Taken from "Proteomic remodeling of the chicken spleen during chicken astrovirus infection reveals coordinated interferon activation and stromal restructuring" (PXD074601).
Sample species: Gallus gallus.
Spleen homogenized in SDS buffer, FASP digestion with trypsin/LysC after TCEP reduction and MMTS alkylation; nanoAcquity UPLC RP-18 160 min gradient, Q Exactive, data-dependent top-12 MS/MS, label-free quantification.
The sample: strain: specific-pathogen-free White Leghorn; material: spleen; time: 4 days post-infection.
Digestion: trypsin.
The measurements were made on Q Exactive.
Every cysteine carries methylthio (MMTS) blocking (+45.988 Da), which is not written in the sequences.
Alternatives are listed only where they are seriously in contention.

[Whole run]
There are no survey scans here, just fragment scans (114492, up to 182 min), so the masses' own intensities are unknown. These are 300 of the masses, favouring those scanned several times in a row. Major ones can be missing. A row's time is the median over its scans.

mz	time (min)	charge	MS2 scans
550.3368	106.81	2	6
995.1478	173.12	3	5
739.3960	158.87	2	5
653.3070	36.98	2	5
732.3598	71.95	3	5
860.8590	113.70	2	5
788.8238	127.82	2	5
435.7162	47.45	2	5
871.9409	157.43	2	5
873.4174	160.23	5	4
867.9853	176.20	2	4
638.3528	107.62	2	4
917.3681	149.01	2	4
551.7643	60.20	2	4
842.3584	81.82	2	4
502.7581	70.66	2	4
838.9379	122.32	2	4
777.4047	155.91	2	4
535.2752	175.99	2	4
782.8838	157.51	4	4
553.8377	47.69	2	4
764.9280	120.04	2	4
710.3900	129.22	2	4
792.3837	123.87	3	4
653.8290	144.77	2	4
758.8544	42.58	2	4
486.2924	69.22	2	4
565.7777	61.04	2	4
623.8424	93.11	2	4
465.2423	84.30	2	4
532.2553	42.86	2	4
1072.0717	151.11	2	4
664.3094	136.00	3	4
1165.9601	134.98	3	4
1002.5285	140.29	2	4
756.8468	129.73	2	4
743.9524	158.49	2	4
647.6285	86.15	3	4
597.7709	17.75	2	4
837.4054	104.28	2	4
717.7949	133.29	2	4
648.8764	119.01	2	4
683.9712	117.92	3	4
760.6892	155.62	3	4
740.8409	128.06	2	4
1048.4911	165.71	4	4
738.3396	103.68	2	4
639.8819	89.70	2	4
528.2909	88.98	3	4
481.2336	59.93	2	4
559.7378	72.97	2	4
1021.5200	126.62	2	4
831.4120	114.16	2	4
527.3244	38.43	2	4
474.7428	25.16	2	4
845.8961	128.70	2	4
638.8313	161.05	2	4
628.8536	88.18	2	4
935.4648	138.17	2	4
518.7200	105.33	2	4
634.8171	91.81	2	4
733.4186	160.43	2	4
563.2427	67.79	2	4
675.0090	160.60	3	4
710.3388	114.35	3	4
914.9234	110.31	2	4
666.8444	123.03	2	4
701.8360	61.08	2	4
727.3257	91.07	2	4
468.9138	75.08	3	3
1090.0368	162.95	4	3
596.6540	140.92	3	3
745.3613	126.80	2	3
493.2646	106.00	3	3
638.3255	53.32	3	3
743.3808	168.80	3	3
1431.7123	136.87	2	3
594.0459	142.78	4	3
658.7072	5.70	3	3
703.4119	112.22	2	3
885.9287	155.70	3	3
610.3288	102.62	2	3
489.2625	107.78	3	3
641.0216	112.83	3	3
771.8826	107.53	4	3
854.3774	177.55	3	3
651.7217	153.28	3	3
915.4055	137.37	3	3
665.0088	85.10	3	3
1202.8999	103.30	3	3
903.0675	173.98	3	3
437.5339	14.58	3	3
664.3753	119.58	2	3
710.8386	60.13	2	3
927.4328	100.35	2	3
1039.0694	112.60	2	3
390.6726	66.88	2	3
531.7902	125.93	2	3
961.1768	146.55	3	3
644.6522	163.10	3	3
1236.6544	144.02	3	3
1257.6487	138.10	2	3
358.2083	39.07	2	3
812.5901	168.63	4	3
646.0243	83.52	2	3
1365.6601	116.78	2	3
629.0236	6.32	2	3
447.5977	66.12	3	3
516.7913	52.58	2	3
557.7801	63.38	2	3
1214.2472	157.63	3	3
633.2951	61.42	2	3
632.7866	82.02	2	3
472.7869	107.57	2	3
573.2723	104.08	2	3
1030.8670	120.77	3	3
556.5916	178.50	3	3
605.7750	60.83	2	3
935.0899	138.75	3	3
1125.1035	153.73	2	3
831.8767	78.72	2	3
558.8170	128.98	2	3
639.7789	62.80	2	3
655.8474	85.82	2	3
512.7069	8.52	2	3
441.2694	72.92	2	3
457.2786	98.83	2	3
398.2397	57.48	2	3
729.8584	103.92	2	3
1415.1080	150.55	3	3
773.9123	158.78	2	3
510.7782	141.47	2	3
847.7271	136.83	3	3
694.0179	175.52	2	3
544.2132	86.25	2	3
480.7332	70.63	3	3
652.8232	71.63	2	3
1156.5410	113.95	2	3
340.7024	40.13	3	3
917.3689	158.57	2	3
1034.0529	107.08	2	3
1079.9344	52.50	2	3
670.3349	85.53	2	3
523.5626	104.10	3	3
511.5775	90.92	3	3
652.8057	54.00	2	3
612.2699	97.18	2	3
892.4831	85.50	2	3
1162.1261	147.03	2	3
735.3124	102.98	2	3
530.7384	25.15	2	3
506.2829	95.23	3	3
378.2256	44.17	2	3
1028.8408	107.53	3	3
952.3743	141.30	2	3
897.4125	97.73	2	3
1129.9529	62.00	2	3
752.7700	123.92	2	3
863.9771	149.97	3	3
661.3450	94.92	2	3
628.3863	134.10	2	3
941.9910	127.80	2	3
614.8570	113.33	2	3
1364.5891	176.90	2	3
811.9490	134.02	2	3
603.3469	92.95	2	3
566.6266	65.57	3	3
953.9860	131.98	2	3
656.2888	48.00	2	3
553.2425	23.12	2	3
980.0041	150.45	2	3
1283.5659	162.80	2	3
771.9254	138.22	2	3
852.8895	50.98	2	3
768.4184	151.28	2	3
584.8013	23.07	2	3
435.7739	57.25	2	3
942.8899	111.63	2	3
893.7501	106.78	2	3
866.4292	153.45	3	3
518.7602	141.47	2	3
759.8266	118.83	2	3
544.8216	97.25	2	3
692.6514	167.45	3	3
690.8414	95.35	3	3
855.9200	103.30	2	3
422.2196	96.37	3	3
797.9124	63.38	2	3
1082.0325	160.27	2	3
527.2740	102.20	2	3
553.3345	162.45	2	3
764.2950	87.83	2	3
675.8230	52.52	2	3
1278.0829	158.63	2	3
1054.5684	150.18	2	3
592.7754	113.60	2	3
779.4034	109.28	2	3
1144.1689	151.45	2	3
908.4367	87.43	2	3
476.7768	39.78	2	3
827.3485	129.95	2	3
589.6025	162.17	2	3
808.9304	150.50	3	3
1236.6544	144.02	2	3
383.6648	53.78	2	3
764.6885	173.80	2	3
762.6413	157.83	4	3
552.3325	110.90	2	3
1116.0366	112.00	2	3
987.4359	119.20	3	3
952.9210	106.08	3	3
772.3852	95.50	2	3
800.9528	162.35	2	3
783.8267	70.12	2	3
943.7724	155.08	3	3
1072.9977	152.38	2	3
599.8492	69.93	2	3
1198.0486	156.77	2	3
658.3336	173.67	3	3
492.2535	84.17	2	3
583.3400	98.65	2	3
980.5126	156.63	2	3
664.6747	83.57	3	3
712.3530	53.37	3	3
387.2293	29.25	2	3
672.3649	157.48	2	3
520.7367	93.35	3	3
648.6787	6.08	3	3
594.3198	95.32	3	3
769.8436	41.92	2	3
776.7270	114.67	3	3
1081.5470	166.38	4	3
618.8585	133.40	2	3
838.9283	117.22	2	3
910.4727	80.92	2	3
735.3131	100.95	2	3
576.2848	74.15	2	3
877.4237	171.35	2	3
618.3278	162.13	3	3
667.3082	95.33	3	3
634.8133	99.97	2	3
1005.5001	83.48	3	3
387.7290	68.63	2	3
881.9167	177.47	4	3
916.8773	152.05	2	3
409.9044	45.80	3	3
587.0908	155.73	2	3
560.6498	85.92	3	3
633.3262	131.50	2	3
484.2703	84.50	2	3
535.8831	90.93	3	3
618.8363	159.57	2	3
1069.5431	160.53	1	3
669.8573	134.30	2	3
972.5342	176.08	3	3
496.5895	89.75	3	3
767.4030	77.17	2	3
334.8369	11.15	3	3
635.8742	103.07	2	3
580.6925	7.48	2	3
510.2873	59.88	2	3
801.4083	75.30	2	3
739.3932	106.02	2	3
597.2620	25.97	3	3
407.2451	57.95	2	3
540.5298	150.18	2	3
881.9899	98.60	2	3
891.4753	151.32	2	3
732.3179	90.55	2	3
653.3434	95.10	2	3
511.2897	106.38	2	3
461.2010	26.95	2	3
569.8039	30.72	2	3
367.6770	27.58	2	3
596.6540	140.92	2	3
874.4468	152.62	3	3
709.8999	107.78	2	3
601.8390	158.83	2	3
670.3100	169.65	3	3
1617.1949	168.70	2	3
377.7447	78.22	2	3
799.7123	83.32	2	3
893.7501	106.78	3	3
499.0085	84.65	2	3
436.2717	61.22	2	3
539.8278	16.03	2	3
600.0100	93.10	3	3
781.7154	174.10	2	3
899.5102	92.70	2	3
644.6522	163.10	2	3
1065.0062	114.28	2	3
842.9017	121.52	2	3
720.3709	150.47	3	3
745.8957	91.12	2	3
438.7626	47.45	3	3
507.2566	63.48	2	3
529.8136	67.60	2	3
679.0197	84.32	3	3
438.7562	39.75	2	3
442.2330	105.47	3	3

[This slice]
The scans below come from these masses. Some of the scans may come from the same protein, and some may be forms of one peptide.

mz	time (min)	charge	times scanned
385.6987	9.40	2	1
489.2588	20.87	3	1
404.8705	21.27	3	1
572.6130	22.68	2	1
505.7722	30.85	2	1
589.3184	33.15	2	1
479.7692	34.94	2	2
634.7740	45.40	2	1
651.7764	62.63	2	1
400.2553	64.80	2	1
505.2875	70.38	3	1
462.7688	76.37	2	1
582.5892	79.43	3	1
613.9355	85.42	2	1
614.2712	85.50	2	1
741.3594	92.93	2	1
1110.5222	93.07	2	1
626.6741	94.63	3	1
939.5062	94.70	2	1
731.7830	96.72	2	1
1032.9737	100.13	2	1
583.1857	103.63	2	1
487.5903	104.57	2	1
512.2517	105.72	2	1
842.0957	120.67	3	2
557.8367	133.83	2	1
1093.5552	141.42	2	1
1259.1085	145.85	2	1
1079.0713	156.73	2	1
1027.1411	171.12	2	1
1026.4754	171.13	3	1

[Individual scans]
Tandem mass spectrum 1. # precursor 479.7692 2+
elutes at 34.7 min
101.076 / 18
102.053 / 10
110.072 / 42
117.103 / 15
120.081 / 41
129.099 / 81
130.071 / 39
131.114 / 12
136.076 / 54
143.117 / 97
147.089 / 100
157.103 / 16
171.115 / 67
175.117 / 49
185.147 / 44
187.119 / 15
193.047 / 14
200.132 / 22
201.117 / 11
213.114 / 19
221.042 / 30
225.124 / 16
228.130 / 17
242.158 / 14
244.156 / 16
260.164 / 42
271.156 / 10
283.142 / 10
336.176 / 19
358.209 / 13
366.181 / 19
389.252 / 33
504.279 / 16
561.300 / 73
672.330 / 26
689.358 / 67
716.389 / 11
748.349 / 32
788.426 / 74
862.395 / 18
Assigned peaks: 175.117 (y_1); 389.252 (y_3); 504.279 (y_4); 561.300 (y_5); 689.358 (y_6); 788.426 (y_7); 171.115 (b_2); 672.330 (y_6-NH3); 336.176 (y_6-H2O++); 143.117 (a_2)
Match: AVVQGDTLR
ID confidence: secure
From: Basement membrane-specific heparan sulfate proteoglycan core protein (HSPG2, A0A8V0Z3S9)

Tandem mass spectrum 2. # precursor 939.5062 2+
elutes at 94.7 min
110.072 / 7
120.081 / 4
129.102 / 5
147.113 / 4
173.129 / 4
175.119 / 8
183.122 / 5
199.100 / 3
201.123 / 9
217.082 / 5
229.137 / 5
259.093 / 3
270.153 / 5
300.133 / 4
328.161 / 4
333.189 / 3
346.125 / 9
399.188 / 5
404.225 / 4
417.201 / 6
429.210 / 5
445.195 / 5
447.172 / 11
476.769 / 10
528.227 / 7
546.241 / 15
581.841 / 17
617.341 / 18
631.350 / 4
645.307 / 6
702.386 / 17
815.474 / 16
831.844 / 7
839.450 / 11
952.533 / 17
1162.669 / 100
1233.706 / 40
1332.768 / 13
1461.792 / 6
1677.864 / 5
Assigned peaks: 175.119 (y_1); 333.189 (y_3); 404.225 (y_4); 631.350 (y_6); 702.386 (y_7); 815.474 (y_8); 952.533 (y_9); 476.769 (y_9++); 1162.669 (y_11); 581.841 (y_11++); 1233.706 (y_12); 1332.768 (y_13); 839.450 (y_16++); 201.123 (b_2); 417.201 (b_4); 546.241 (b_5); 645.307 (b_6); 399.188 (b_4-H2O); 528.227 (b_5-H2O); 173.129 (a_2); 217.082 (int(SE)); 259.093 (int(EE)); 346.125 (int(SEE)); 445.195 (int(SEEV)); 447.172 (int(TSEE)); 110.072 (imm H)
Match: VTSEEVAPLHLANLAGTR
ID confidence: secure
From: Basement membrane-specific heparan sulfate proteoglycan core protein (HSPG2, A0A8V0Z3S9)

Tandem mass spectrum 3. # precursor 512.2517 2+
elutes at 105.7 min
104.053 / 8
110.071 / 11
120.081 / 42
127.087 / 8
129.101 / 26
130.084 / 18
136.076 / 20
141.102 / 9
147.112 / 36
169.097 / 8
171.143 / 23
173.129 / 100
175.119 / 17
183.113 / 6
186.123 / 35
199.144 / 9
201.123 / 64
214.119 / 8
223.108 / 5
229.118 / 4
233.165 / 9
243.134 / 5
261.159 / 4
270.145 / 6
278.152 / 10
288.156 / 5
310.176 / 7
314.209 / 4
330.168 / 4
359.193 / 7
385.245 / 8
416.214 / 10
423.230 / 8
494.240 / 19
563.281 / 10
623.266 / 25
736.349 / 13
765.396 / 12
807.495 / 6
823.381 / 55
Assigned peaks: 175.119 (y_1); 623.266 (y_5); 736.349 (y_6); 823.381 (y_7); 201.123 (b_2); 288.156 (b_3); 183.113 (b_2-H2O); 270.145 (b_3-H2O); 173.129 (a_2); 243.134 (int(LE)); 314.209 (int(LSL)); 330.168 (int(SLE))
Match: SLSLECLGR
ID confidence: favoured
From: Basement membrane-specific heparan sulfate proteoglycan core protein (HSPG2, A0A8V0Z3S9), if the peptide is right

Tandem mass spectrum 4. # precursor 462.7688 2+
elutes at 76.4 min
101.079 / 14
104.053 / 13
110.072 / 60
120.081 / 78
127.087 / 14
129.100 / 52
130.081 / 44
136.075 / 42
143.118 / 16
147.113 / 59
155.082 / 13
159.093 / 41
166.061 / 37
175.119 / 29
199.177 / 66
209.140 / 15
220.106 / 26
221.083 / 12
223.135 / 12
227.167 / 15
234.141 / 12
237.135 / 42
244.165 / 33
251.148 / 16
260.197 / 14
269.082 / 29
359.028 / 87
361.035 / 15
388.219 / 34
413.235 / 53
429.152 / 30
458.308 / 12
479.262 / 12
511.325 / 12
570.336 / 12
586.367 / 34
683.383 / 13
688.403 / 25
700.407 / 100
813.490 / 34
Assigned peaks: 147.113 (y_1); 260.197 (y_2); 688.403 (y_5); 413.235 (y_6++); 237.135 (b_2); 479.262 (b_4); 209.140 (a_2); 110.072 (imm H); 159.093 (imm W)
Match: VHLEWLK
ID confidence: secure
From: Basement membrane-specific heparan sulfate proteoglycan core protein (HSPG2, A0A8V0Z3S9)

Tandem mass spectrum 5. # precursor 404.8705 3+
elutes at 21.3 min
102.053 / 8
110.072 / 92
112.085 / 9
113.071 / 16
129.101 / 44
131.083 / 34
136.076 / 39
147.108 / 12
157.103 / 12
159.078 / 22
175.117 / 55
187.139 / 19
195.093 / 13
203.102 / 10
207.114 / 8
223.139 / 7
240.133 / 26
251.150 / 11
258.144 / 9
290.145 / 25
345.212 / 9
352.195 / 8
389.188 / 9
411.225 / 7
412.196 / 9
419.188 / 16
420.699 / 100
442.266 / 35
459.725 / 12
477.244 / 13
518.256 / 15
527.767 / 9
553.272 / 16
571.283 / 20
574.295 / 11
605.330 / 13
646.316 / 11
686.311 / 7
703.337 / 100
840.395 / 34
Assigned peaks: 175.117 (y_1); 290.145 (y_2); 419.188 (y_3); 518.256 (y_4); 646.316 (y_5); 703.337 (y_6); 840.395 (y_7); 420.699 (y_7++); 477.244 (y_8++); 527.767 (y_9++); 571.283 (y_10++); 159.078 (b_2); 686.311 (y_6-NH3); 131.083 (a_2); 251.150 (int(LH)); 352.195 (int(TLH)); 110.072 (imm H)
Match: ASTLHGQVEDR
ID confidence: secure
From: Basement membrane-specific heparan sulfate proteoglycan core protein (HSPG2, A0A8V0Z3S9)

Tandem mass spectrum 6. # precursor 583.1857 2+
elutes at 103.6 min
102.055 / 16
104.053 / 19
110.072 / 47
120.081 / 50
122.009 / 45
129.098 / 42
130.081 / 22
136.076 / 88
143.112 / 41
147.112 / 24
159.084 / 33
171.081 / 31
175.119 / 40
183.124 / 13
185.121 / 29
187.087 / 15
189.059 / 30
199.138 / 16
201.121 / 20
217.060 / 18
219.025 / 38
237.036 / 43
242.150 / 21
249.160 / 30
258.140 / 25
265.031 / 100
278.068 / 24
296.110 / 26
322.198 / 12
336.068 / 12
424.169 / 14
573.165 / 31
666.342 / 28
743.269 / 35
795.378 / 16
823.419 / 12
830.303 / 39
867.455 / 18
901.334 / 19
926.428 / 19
Assigned peaks: 147.112 (y_1); 296.110 (y_2); 424.169 (y_3); 573.165 (y_4); 743.269 (y_6); 830.303 (y_7); 901.334 (y_8); 265.031 (b_2); 336.068 (b_3); 122.009 (a_1); 237.036 (a_2)
Match: CDASGLCQCK
ID confidence: secure
From: Basement membrane-specific heparan sulfate proteoglycan core protein (HSPG2, A0A8V0Z3S9)

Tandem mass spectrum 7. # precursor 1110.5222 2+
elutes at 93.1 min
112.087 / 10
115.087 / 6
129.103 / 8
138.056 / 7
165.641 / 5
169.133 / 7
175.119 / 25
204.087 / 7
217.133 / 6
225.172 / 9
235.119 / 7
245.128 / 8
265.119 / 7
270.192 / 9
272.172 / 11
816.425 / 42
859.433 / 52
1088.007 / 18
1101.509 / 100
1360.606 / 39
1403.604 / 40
Assigned peaks: 175.119 (y_1); 816.425 (y_8); 1360.606 (y_12); 270.192 (b_2); 859.433 (b_7); 1403.604 (b_11); 245.128 (y_2-NH3); 1101.509 (p-NH3++); 112.087 (imm R-NH3)
Match: RIPFTEDNWEDETGAPVSR selected as M+1
ID confidence: uncertain
From: Basement membrane-specific heparan sulfate proteoglycan core protein (HSPG2, A0A8V0Z3S9), if the peptide is right

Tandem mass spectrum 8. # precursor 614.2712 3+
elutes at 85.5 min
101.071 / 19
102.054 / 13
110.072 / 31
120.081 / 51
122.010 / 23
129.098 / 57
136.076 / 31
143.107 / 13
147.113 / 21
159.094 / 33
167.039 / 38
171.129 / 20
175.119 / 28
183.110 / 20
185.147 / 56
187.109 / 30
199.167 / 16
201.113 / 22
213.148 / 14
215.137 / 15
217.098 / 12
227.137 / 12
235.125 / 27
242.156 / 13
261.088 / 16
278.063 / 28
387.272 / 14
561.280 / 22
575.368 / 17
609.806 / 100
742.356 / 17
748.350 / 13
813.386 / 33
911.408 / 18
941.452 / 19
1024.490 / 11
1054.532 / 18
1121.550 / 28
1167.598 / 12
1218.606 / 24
Assigned peaks: 175.119 (y_1); 748.350 (y_5); 911.408 (y_6); 1024.490 (y_7); 1121.550 (y_8); 561.280 (y_8++); 1218.606 (y_9); 609.806 (y_9++); 278.063 (b_2); 122.010 (a_1); 101.071 (imm Q); 102.054 (imm E); 110.072 (imm H); 136.076 (imm Y); 159.094 (imm W)
Match: CQASGEPPLYYHWSR selected as M+1
ID confidence: secure
From: Basement membrane-specific heparan sulfate proteoglycan core protein (HSPG2, A0A8V0Z3S9)

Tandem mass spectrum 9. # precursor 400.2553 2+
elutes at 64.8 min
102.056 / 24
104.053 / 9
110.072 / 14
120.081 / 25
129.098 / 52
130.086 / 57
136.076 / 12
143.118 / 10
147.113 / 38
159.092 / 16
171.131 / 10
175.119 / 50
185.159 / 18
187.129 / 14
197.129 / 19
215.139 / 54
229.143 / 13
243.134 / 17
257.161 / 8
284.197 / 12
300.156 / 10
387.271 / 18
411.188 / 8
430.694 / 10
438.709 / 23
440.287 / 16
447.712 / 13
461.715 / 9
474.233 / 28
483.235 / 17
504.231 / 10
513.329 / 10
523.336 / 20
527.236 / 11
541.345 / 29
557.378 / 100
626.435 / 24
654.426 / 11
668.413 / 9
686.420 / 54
Assigned peaks: 175.119 (y_1); 387.271 (y_3); 557.378 (y_5); 686.420 (y_6); 243.134 (b_2); 300.156 (b_3); 257.161 (y_2-NH3); 668.413 (y_6-H2O); 215.139 (a_2); 284.197 (int(GIL)); 102.056 (imm E)
Match: LEGILVR
ID confidence: secure
From: Basement membrane-specific heparan sulfate proteoglycan core protein (HSPG2, A0A8V0Z3S9)

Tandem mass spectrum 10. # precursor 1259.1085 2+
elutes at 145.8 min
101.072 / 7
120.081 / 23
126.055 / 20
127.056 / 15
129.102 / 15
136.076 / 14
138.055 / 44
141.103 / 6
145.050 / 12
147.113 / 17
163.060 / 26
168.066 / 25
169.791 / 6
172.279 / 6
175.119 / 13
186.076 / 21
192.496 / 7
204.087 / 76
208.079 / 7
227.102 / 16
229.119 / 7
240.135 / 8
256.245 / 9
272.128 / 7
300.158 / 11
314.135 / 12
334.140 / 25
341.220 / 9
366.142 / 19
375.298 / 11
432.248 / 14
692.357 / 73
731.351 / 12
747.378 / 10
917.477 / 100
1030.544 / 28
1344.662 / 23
Assigned peaks: 147.113 (y_1); 432.248 (y_4); 692.357 (y_6); 917.477 (y_8); 1030.544 (y_9); 334.140 (b_3); 129.102 (y_1-H2O); 300.158 (int(GEL)); 314.135 (int(SPE)); 101.072 (imm Q); 120.081 (imm F); 136.076 (imm Y)
Match: FGELSPESYYWQLPQPYLGDK
ID confidence: favoured
From: Basement membrane-specific heparan sulfate proteoglycan core protein (HSPG2, A0A8V0Z3S9), if the peptide is right

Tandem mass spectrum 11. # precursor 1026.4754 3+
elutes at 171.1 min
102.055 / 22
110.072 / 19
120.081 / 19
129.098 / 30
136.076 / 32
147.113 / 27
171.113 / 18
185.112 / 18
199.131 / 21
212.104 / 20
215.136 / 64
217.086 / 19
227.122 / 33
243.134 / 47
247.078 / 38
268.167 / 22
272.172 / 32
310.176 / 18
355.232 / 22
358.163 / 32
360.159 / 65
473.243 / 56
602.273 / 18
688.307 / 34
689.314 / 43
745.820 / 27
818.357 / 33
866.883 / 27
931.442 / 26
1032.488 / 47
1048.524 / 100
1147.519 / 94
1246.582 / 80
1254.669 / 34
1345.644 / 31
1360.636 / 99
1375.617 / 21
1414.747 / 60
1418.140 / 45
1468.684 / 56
Assigned peaks: 147.113 (y_1); 310.176 (y_2); 473.243 (y_3); 602.273 (y_4); 689.314 (y_5); 818.357 (y_6); 931.442 (y_7); 1032.488 (y_8); 1147.519 (y_9); 1246.582 (y_10); 1345.644 (y_11); 1360.636 (y_23++); 1418.140 (y_24++); 243.134 (b_2); 358.163 (b_3); 866.883 (b_15++); 1375.617 (b_24-H2O++); 215.136 (a_2); 171.113 (int(AV)); 212.104 (int(PN)); 102.055 (imm E); 120.081 (imm F); 136.076 (imm Y)
Match: LEDPNSEEFREVSEAVVDTLESEYYK
ID confidence: secure
From: Basement membrane-specific heparan sulfate proteoglycan core protein (HSPG2, A0A8V0Z3S9)

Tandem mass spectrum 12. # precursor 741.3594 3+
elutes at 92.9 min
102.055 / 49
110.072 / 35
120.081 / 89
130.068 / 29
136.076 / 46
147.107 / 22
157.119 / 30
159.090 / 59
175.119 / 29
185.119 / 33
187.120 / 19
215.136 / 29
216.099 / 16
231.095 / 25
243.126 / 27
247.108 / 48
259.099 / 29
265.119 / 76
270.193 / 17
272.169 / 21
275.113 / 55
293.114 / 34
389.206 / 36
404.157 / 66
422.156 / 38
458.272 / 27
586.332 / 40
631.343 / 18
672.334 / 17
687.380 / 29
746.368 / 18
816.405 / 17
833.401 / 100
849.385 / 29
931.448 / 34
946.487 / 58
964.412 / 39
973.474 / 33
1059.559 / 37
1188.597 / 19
Assigned peaks: 175.119 (y_1); 458.272 (y_4); 586.332 (y_6); 687.380 (y_7); 931.448 (y_9); 270.193 (b_2); 973.474 (b_8); 102.055 (imm E); 120.081 (imm F); 159.090 (imm W)
Match: RIPFTEDNWEDETGAPVSR selected as M+3
ID confidence: probable
From: Basement membrane-specific heparan sulfate proteoglycan core protein (HSPG2, A0A8V0Z3S9)

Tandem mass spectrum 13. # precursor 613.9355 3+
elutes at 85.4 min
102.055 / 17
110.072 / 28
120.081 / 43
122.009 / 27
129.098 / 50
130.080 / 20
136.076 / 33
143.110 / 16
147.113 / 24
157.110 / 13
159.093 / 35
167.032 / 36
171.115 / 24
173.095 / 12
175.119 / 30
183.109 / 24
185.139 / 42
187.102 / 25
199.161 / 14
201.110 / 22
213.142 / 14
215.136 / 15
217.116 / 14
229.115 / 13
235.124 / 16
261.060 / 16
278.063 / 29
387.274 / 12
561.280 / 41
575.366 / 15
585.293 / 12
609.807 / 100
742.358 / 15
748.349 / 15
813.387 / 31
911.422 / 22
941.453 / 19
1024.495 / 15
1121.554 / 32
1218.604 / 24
Assigned peaks: 175.119 (y_1); 585.293 (y_4); 748.349 (y_5); 911.422 (y_6); 1024.495 (y_7); 1121.554 (y_8); 561.280 (y_8++); 1218.604 (y_9); 609.807 (y_9++); 278.063 (b_2); 157.110 (y_1-H2O); 122.009 (a_1); 102.055 (imm E); 110.072 (imm H); 136.076 (imm Y); 159.093 (imm W)
Match: CQASGEPPLYYHWSR
ID confidence: secure
From: Basement membrane-specific heparan sulfate proteoglycan core protein (HSPG2, A0A8V0Z3S9)

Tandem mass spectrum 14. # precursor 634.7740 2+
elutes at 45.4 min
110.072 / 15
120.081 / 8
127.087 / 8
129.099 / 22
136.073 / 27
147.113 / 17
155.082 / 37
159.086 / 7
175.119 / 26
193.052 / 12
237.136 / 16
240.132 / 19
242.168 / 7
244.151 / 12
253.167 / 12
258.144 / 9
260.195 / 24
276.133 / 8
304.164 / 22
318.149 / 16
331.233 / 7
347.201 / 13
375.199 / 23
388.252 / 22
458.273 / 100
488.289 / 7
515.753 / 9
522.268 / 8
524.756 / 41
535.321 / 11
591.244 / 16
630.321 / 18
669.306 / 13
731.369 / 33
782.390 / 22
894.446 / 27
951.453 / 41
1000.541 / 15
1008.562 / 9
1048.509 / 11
Assigned peaks: 175.119 (y_1); 458.273 (y_4); 630.321 (y_6); 731.369 (y_7); 951.453 (y_9); 1048.509 (y_10); 524.756 (y_10++); 515.753 (y_10-H2O++); 127.087 (int(PG-CO)); 155.082 (int(PG)); 591.244 (int(PGYTGD))
Match: CAPGYTGDPSVR
ID confidence: secure
From: Basement membrane-specific heparan sulfate proteoglycan core protein (HSPG2, A0A8V0Z3S9)

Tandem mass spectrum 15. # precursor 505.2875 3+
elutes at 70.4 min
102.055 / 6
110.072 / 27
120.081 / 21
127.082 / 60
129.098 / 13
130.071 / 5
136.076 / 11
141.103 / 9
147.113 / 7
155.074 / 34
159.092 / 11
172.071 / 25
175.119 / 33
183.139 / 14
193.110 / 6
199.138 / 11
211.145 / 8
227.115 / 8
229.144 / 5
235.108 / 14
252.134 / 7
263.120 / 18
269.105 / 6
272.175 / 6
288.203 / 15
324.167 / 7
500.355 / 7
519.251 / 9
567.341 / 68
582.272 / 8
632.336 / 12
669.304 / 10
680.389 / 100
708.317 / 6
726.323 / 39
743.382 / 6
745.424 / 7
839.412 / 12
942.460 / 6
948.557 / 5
Assigned peaks: 175.119 (y_1); 288.203 (y_2); 500.355 (y_4); 567.341 (y_10++); 680.389 (y_12++); 252.134 (b_3); 948.557 (y_8-NH3); 102.055 (imm E)
Match: GPPEPAPRPDVLLR
ID confidence: probable
From: Basement membrane-specific heparan sulfate proteoglycan core protein (HSPG2, A0A8V0Z3S9)

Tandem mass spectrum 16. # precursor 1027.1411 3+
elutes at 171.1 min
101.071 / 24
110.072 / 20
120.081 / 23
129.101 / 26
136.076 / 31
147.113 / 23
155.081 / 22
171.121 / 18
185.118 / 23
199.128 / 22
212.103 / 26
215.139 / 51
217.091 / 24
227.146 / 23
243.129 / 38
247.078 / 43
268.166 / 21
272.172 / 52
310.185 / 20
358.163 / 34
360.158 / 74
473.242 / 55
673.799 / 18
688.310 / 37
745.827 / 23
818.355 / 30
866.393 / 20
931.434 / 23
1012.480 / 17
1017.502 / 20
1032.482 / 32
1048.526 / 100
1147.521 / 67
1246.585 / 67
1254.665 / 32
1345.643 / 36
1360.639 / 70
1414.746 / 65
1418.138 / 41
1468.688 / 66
Assigned peaks: 147.113 (y_1); 473.242 (y_3); 818.355 (y_6); 931.434 (y_7); 1032.482 (y_8); 1147.521 (y_9); 1246.585 (y_10); 1345.643 (y_11); 1360.639 (y_23++); 1418.138 (y_24++); 243.129 (b_2); 358.163 (b_3); 673.799 (b_11++); 129.101 (y_1-H2O); 215.139 (a_2); 212.103 (int(PN)); 120.081 (imm F); 136.076 (imm Y)
Match: LEDPNSEEFREVSEAVVDTLESEYYK selected as M+2
ID confidence: probable
From: Basement membrane-specific heparan sulfate proteoglycan core protein (HSPG2, A0A8V0Z3S9)

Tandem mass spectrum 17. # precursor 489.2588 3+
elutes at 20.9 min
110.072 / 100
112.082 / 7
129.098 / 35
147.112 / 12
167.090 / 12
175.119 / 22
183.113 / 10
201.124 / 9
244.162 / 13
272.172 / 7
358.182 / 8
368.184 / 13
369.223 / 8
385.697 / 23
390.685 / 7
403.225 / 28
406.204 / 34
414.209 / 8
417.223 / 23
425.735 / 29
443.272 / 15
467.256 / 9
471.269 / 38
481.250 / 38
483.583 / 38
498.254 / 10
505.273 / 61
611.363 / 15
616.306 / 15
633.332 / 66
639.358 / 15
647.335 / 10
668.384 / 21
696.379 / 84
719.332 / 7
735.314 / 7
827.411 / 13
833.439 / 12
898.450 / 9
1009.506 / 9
Assigned peaks: 175.119 (y_1); 406.204 (y_4); 505.273 (y_5); 633.332 (y_6); 385.697 (y_7++); 827.411 (y_8); 414.209 (y_8++); 898.450 (y_9); 498.254 (y_10++); 358.182 (b_4); 471.269 (b_5); 639.358 (b_7); 696.379 (b_8); 833.439 (b_9); 417.223 (b_9++); 481.250 (b_10++); 616.306 (y_6-NH3); 443.272 (a_5); 611.363 (a_7); 668.384 (a_8); 483.583 (p-NH3+++); 183.113 (int(SL-H2O)); 201.124 (int(SL)); 110.072 (imm H)
Match: RGGSLPAGHQVSGSR
ID confidence: secure
From: Basement membrane-specific heparan sulfate proteoglycan core protein (HSPG2, A0A8V0Z3S9)

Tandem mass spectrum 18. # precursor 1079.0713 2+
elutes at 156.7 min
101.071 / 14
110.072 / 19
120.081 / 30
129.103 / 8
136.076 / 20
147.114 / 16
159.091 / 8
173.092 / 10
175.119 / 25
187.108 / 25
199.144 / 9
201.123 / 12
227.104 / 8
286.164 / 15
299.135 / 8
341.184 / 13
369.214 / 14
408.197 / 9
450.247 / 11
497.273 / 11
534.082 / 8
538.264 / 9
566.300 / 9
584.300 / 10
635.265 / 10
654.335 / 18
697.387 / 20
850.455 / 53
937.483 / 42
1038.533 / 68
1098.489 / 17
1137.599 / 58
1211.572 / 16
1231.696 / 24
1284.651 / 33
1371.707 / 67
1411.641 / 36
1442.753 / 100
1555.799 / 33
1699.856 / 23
Assigned peaks: 175.119 (y_1); 450.247 (y_3); 654.335 (y_5); 850.455 (y_7); 937.483 (y_8); 1038.533 (y_9); 1137.599 (y_10); 1284.651 (y_11); 1371.707 (y_12); 1442.753 (y_13); 1555.799 (y_14); 1699.856 (y_16); 187.108 (b_2); 369.214 (b_4-H2O); 497.273 (b_6-H2O); 584.300 (b_7-H2O); 697.387 (b_8-H2O); 173.092 (int(TA)); 199.144 (int(VV)); 201.123 (int(VT)); 341.184 (int(SPVG)); 101.071 (imm Q); 120.081 (imm F)
Match: SVVTAGSIASFVTSPVGFQFR
ID confidence: secure
From: Basement membrane-specific heparan sulfate proteoglycan core protein (HSPG2, A0A8V0Z3S9)

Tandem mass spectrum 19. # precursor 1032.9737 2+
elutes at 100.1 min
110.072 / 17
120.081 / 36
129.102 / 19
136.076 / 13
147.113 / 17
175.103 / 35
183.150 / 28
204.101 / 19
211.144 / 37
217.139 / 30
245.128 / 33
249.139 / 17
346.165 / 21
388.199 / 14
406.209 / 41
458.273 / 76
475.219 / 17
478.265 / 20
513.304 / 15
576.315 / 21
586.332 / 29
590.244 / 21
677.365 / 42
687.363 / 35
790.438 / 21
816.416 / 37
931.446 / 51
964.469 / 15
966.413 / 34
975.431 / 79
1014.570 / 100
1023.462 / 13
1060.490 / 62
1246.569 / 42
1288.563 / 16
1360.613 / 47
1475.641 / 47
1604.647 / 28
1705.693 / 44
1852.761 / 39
Assigned peaks: 458.273 (y_4); 586.332 (y_6); 816.416 (y_8); 931.446 (y_9); 1060.490 (y_10); 1246.569 (y_11); 1360.613 (y_12); 1475.641 (y_13); 975.431 (y_17++); 211.144 (b_2); 183.150 (a_2); 1023.462 (p-NH3++); 245.128 (int(PF)); 475.219 (int(PFTE)); 590.244 (int(PFTED)); 120.081 (imm F)
Match: IPFTEDNWEDETGAPVSR selected as M+2
ID confidence: secure
From: Basement membrane-specific heparan sulfate proteoglycan core protein (HSPG2, A0A8V0Z3S9)

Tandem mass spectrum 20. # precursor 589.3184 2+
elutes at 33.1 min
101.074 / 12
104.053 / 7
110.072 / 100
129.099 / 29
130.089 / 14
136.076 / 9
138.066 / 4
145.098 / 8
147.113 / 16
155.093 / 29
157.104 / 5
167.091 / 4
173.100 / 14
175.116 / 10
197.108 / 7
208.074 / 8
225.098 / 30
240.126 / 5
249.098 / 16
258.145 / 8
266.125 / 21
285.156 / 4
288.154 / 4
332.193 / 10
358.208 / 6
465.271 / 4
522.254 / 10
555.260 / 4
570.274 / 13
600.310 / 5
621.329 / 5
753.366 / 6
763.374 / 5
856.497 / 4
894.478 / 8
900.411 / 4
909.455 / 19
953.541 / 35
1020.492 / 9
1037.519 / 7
Assigned peaks: 175.116 (y_1); 856.497 (y_8); 953.541 (y_9); 225.098 (b_2); 288.154 (int(SVT)); 110.072 (imm H)
Match: SHPSSVTPPIR
ID confidence: uncertain
From: Basement membrane-specific heparan sulfate proteoglycan core protein (HSPG2, A0A8V0Z3S9), if the peptide is right

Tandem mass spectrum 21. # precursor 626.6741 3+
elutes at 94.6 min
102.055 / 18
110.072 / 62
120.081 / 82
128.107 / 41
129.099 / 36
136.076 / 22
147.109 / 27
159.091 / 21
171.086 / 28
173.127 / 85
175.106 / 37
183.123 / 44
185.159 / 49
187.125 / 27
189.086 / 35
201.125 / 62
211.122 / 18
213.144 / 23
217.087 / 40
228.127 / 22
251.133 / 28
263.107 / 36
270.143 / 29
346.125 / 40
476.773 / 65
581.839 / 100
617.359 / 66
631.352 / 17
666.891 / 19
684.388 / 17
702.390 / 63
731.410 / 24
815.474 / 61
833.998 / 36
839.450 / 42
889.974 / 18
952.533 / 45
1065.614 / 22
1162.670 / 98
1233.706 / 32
The same neutral mass as scan 2, at another charge and at about the same time. Shared peaks include that scan's y_7, y_8, y_9, y_9++, y_11, y_11++, y_12 and y_16++.
Assigned peaks: 631.352 (y_6); 702.390 (y_7); 815.474 (y_8); 952.533 (y_9); 476.773 (y_9++); 1065.614 (y_10); 1162.670 (y_11); 581.839 (y_11++); 1233.706 (y_12); 617.359 (y_12++); 666.891 (y_13++); 731.410 (y_14++); 839.450 (y_16++); 889.974 (y_17++); 201.125 (b_2); 270.143 (b_3-H2O); 173.127 (a_2); 189.086 (int(TS)); 346.125 (int(SEE)); 102.055 (imm E); 110.072 (imm H)
Match: VTSEEVAPLHLANLAGTR
ID confidence: secure
From: Basement membrane-specific heparan sulfate proteoglycan core protein (HSPG2, A0A8V0Z3S9)

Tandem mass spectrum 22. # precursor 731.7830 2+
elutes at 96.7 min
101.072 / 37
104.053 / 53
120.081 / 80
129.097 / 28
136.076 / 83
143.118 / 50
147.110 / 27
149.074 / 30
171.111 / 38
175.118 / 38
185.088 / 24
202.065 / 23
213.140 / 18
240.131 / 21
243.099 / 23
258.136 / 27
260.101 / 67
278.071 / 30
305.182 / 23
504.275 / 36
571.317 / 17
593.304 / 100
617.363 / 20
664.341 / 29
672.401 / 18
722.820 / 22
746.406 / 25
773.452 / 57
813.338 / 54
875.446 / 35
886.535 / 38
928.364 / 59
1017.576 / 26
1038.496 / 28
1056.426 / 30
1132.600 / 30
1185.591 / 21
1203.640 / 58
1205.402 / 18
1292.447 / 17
Assigned peaks: 175.118 (y_1); 593.304 (y_5); 664.341 (y_6); 813.338 (y_7); 928.364 (y_8); 1056.426 (y_9); 1292.447 (y_11); 171.111 (b_2); 240.131 (b_3-H2O); 143.118 (a_2); 136.076 (imm Y)
Match: GLSCQDCAPGYTR
ID confidence: secure
From: Basement membrane-specific heparan sulfate proteoglycan core protein (HSPG2, A0A8V0Z3S9)
Probably co-isolated: MQADMLTTSPLVR (2+, m/z 731.87): 672.401 (y_6); 773.452 (y_7); 886.535 (y_8); 1017.576 (y_9); 1132.600 (y_10); 1203.640 (y_11)

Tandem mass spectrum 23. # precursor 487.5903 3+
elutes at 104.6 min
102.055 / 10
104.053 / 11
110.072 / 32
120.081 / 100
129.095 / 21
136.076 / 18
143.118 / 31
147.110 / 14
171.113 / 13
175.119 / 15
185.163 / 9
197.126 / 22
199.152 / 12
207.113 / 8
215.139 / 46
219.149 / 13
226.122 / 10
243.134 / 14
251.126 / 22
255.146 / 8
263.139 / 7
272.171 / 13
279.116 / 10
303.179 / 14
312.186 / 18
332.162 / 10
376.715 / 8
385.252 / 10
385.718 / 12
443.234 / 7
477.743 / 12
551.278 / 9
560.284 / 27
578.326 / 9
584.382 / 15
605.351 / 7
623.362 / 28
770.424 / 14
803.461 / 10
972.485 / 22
Assigned peaks: 175.119 (y_1); 272.171 (y_2); 385.252 (y_3); 623.362 (y_5); 312.186 (y_5++); 770.424 (y_6); 385.718 (y_6++); 443.234 (y_7++); 972.485 (y_8); 560.284 (y_9++); 243.134 (b_2); 255.146 (y_2-NH3); 605.351 (y_5-H2O); 303.179 (y_5-H2O++); 376.715 (y_6-H2O++); 477.743 (y_8-H2O++); 551.278 (y_9-H2O++); 102.055 (a_1); 215.139 (a_2); 110.072 (imm H); 120.081 (imm F)
Match: ELVFSDFHTLPR
ID confidence: secure
From: Basement membrane-specific heparan sulfate proteoglycan core protein (HSPG2, A0A8V0Z3S9)

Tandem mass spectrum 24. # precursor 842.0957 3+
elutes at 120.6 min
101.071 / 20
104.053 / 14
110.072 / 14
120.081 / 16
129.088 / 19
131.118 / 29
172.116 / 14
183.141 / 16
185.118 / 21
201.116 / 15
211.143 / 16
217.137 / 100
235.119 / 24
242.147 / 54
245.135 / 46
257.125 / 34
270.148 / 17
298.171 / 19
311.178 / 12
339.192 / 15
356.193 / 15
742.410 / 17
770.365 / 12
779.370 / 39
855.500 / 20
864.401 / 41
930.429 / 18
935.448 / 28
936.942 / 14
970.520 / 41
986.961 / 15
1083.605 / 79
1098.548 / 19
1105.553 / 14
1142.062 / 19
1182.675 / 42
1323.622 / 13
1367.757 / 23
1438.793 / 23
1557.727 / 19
Assigned peaks: 864.401 (y_8); 935.448 (y_9); 1105.553 (y_11); 1323.622 (y_13); 1557.727 (y_15); 779.370 (y_15++); 936.942 (y_18++); 1098.548 (y_21++); 1142.062 (y_22++); 242.147 (b_2); 770.365 (y_15-H2O++); 101.071 (imm Q); 104.053 (imm M); 110.072 (imm H); 120.081 (imm F)
Match: LQSPIISIDPHSMAVAPGEDATFK
ID confidence: probable
From: Basement membrane-specific heparan sulfate proteoglycan core protein (HSPG2, A0A8V0Z3S9)

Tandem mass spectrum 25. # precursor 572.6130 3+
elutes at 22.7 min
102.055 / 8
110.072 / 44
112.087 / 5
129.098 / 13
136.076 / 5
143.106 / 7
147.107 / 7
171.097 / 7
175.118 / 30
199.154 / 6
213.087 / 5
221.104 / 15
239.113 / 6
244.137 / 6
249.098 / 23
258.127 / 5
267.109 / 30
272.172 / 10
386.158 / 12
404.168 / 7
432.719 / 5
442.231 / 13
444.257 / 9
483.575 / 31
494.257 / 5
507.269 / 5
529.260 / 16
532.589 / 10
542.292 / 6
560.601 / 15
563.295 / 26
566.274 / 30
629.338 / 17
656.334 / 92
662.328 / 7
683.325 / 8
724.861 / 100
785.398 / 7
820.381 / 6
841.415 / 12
Assigned peaks: 175.118 (y_1); 444.257 (y_4); 629.338 (y_6); 841.415 (y_8); 563.295 (y_10++); 656.334 (y_11++); 724.861 (y_12++); 483.575 (y_12+++); 529.260 (y_13+++); 267.109 (b_2); 404.168 (b_3); 249.098 (b_2-H2O); 386.158 (b_3-H2O); 102.055 (a_1); 239.113 (a_2); 566.274 (p-H2O+++); 213.087 (int(PD)); 110.072 (imm H); 112.087 (imm R-NH3)
Match: EHHWQRPDGQPATR selected as M+1
ID confidence: secure
From: Basement membrane-specific heparan sulfate proteoglycan core protein (HSPG2, A0A8V0Z3S9)

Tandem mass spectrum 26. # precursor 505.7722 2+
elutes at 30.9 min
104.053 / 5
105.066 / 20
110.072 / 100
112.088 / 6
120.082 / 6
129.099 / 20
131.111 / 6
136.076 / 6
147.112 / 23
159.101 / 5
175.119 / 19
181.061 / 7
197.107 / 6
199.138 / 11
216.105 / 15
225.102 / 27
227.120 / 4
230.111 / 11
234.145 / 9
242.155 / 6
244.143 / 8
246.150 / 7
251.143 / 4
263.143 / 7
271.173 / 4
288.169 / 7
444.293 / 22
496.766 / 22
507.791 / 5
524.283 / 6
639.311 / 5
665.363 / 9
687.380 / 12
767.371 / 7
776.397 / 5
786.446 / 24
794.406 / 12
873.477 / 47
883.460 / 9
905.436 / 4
Assigned peaks: 175.119 (y_1); 444.293 (y_4); 687.380 (y_6); 786.446 (y_7); 873.477 (y_8); 271.173 (y_2-NH3); 496.766 (p-H2O++); 110.072 (imm H); 112.088 (imm R-NH3)
Match: HSVQDGVLR
ID confidence: secure
From: Basement membrane-specific heparan sulfate proteoglycan core protein (HSPG2, A0A8V0Z3S9)

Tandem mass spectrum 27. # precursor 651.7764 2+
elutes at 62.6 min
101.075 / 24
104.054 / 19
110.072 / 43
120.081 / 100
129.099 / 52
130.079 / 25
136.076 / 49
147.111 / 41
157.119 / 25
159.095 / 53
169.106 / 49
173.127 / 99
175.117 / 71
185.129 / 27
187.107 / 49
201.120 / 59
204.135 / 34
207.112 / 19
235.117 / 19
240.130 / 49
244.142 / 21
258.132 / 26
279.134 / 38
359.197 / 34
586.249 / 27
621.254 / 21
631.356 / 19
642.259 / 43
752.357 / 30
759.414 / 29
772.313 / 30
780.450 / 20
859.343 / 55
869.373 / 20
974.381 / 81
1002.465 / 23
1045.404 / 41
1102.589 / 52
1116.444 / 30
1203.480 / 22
Assigned peaks: 175.117 (y_1); 586.249 (y_4); 772.313 (y_6); 859.343 (y_7); 974.381 (y_8); 1045.404 (y_9); 1116.444 (y_10); 1203.480 (y_11); 187.107 (b_2); 240.130 (b_3-H2O); 136.076 (imm Y)
Match: VSAADSGEYVCR
ID confidence: secure
From: Basement membrane-specific heparan sulfate proteoglycan core protein (HSPG2, A0A8V0Z3S9)

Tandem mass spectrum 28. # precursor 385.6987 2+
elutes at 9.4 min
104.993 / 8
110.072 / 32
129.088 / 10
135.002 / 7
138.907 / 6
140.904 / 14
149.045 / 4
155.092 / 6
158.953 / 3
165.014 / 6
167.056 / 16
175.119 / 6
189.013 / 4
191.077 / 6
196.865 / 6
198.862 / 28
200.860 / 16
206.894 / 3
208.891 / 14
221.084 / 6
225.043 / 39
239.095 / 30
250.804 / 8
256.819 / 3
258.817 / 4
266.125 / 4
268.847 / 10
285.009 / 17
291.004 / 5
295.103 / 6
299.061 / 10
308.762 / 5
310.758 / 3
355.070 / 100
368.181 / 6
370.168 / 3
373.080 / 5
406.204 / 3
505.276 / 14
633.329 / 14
Against scan 17, this peptide measures about 695.37 Da lighter. Recurring here: that scan's y_1, y_4, y_5 and y_6.
Assigned peaks: 175.119 (y_1); 406.204 (y_4); 505.276 (y_5); 633.329 (y_6); 266.125 (b_2); 110.072 (imm H)
Match: HQVSGSR
ID confidence: probable
From: Basement membrane-specific heparan sulfate proteoglycan core protein (HSPG2, A0A8V0Z3S9)

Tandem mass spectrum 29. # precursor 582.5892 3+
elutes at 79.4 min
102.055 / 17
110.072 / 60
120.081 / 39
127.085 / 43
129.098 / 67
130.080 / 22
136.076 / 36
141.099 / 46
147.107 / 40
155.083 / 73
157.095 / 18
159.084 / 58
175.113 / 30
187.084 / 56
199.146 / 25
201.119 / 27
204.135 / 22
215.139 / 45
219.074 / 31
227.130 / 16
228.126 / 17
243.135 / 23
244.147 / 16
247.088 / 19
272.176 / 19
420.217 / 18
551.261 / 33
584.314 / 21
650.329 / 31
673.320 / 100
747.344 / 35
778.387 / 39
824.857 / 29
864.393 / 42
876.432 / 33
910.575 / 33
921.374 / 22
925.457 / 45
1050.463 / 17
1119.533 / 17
Assigned peaks: 420.217 (y_4); 551.261 (y_5); 650.329 (y_6); 778.387 (y_7); 925.457 (y_8); 1119.533 (y_10); 673.320 (y_12++); 824.857 (y_15++); 155.083 (b_2); 127.085 (a_2); 102.055 (imm E); 110.072 (imm H); 120.081 (imm F)
Match: PGPCPEGHFQVMGTSR
ID confidence: secure
From: Basement membrane-specific heparan sulfate proteoglycan core protein (HSPG2, A0A8V0Z3S9)

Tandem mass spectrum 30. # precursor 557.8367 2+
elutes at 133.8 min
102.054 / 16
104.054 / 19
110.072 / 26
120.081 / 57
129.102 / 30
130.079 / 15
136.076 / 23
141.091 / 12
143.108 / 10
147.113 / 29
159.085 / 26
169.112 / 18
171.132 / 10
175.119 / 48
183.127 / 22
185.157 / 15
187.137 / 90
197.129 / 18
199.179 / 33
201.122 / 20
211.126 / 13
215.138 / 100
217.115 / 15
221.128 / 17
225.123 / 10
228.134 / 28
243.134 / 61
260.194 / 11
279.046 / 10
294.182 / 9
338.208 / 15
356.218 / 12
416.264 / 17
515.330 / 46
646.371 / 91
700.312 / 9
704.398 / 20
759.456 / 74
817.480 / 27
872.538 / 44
Assigned peaks: 175.119 (y_1); 416.264 (y_3); 515.330 (y_4); 646.371 (y_5); 759.456 (y_6); 872.538 (y_7); 243.134 (b_2); 356.218 (b_3); 225.123 (b_2-H2O); 338.208 (b_3-H2O); 102.054 (a_1); 215.138 (a_2); 104.054 (imm M)
Match: ELLLMVLQR
ID confidence: secure
From: Basement membrane-specific heparan sulfate proteoglycan core protein (HSPG2, A0A8V0Z3S9)

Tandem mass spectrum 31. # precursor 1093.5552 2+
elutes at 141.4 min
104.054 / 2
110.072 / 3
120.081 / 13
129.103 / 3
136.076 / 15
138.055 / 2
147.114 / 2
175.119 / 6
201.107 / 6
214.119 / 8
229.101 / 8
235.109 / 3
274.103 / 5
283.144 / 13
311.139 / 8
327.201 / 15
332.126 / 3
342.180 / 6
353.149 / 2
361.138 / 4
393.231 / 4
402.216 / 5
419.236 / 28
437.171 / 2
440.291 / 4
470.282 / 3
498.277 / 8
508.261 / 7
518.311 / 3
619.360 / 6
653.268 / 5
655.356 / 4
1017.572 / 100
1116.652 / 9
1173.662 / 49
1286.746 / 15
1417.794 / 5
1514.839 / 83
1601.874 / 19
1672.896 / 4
Assigned peaks: 175.119 (y_1); 419.236 (y_3); 518.311 (y_4); 619.360 (y_5); 1017.572 (y_9); 1173.662 (y_11); 1286.746 (y_12); 1417.794 (y_13); 1514.839 (y_14); 1601.874 (y_15); 1672.896 (y_16); 311.139 (b_2); 402.216 (y_3-NH3); 283.144 (a_2); 201.107 (int(PM-CO)); 229.101 (int(PM)); 235.109 (int(FS)); 274.103 (int(SDA)); 361.138 (int(SDAS)); 498.277 (int(PMLGV)); 104.054 (imm M); 120.081 (imm F); 136.076 (imm Y)
Match: YFSDASPMLGVPTTVTVPFR selected as M+1
ID confidence: secure
From: Basement membrane-specific heparan sulfate proteoglycan core protein (HSPG2, A0A8V0Z3S9)

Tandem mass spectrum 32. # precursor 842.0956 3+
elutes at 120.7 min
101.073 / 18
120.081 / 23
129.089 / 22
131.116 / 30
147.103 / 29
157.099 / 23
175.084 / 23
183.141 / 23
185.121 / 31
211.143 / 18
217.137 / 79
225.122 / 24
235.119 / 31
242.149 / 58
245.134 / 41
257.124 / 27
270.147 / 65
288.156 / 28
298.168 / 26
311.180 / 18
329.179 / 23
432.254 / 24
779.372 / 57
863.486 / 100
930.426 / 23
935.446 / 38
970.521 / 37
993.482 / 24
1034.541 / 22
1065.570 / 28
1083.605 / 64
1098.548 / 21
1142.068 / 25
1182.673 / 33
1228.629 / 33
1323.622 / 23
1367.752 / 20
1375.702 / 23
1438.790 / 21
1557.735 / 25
The same precursor as scan 24 and at about the same time. Shared peaks include that scan's b_2, y_9, y_13, y_15, y_15++, y_21++ and y_22++.
Assigned peaks: 935.446 (y_9); 1323.622 (y_13); 1557.735 (y_15); 779.372 (y_15++); 993.482 (y_19++); 1098.548 (y_21++); 1142.068 (y_22++); 242.149 (b_2); 329.179 (b_3); 225.122 (b_2-NH3); 120.081 (imm F)
Match: LQSPIISIDPHSMAVAPGEDATFK
ID confidence: probable
From: Basement membrane-specific heparan sulfate proteoglycan core protein (HSPG2, A0A8V0Z3S9)

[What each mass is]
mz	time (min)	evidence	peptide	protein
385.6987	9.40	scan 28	HQVSGSR	HSPG2
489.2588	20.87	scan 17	RGGSLPAGHQVSGSR	HSPG2
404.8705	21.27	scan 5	ASTLHGQVEDR	HSPG2
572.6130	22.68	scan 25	EHHWQRPDGQPATR selected as M+1	HSPG2
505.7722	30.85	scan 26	HSVQDGVLR	HSPG2
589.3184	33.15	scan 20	SHPSSVTPPIR (uncertain)	HSPG2, if the peptide is right
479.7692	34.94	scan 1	AVVQGDTLR	HSPG2
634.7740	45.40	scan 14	CAPGYTGDPSVR	HSPG2
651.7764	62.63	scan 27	VSAADSGEYVCR	HSPG2
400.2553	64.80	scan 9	LEGILVR	HSPG2
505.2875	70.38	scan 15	GPPEPAPRPDVLLR	HSPG2
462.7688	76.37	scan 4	VHLEWLK	HSPG2
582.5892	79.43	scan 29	PGPCPEGHFQVMGTSR	HSPG2
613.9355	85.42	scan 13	CQASGEPPLYYHWSR	HSPG2
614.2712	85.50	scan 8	CQASGEPPLYYHWSR selected as M+1	HSPG2
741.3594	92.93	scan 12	RIPFTEDNWEDETGAPVSR selected as M+3	HSPG2
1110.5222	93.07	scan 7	RIPFTEDNWEDETGAPVSR selected as M+1 (uncertain)	HSPG2, if the peptide is right
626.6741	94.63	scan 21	VTSEEVAPLHLANLAGTR	HSPG2
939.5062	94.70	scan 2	VTSEEVAPLHLANLAGTR	HSPG2
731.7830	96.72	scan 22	GLSCQDCAPGYTR	HSPG2
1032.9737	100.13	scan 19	IPFTEDNWEDETGAPVSR selected as M+2	HSPG2
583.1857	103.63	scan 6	CDASGLCQCK	HSPG2
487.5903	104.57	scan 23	ELVFSDFHTLPR	HSPG2
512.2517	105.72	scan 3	SLSLECLGR (uncertain)	HSPG2, if the peptide is right
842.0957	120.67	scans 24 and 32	LQSPIISIDPHSMAVAPGEDATFK	HSPG2
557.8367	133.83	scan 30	ELLLMVLQR	HSPG2
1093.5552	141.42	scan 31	YFSDASPMLGVPTTVTVPFR selected as M+1	HSPG2
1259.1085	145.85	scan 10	FGELSPESYYWQLPQPYLGDK (uncertain)	HSPG2, if the peptide is right
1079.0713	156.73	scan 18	SVVTAGSIASFVTSPVGFQFR	HSPG2
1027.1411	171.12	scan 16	LEDPNSEEFREVSEAVVDTLESEYYK selected as M+2	HSPG2
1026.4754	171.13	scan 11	LEDPNSEEFREVSEAVVDTLESEYYK	HSPG2

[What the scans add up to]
- Scans 1, 2, 4, 5, 6, 8, 9, 11, 12, 13, 14, 15, 16, 17, 18, 19, 21, 22, 23, 24, 25, 26, 27, 28, 29, 30, 31 and 32: 24 peptides of Basement membrane-specific heparan sulfate proteoglycan core protein (HSPG2, A0A8V0Z3S9). These scans cover residues 101-126, 168-188, 490-505, 613-626, 648-682, 932-949, 962-973, 1028-1047, 1269-1278, 1447-1460, 1520-1532, 1635-1646, 1680-1694, 1908-1916, 2081-2095, 2492-2503, 2820-2843, 3222-3228, 3237-3245 and 3261-3271 of its 4167 residues. Scans 3, 7, 10 and 20 may belong here too.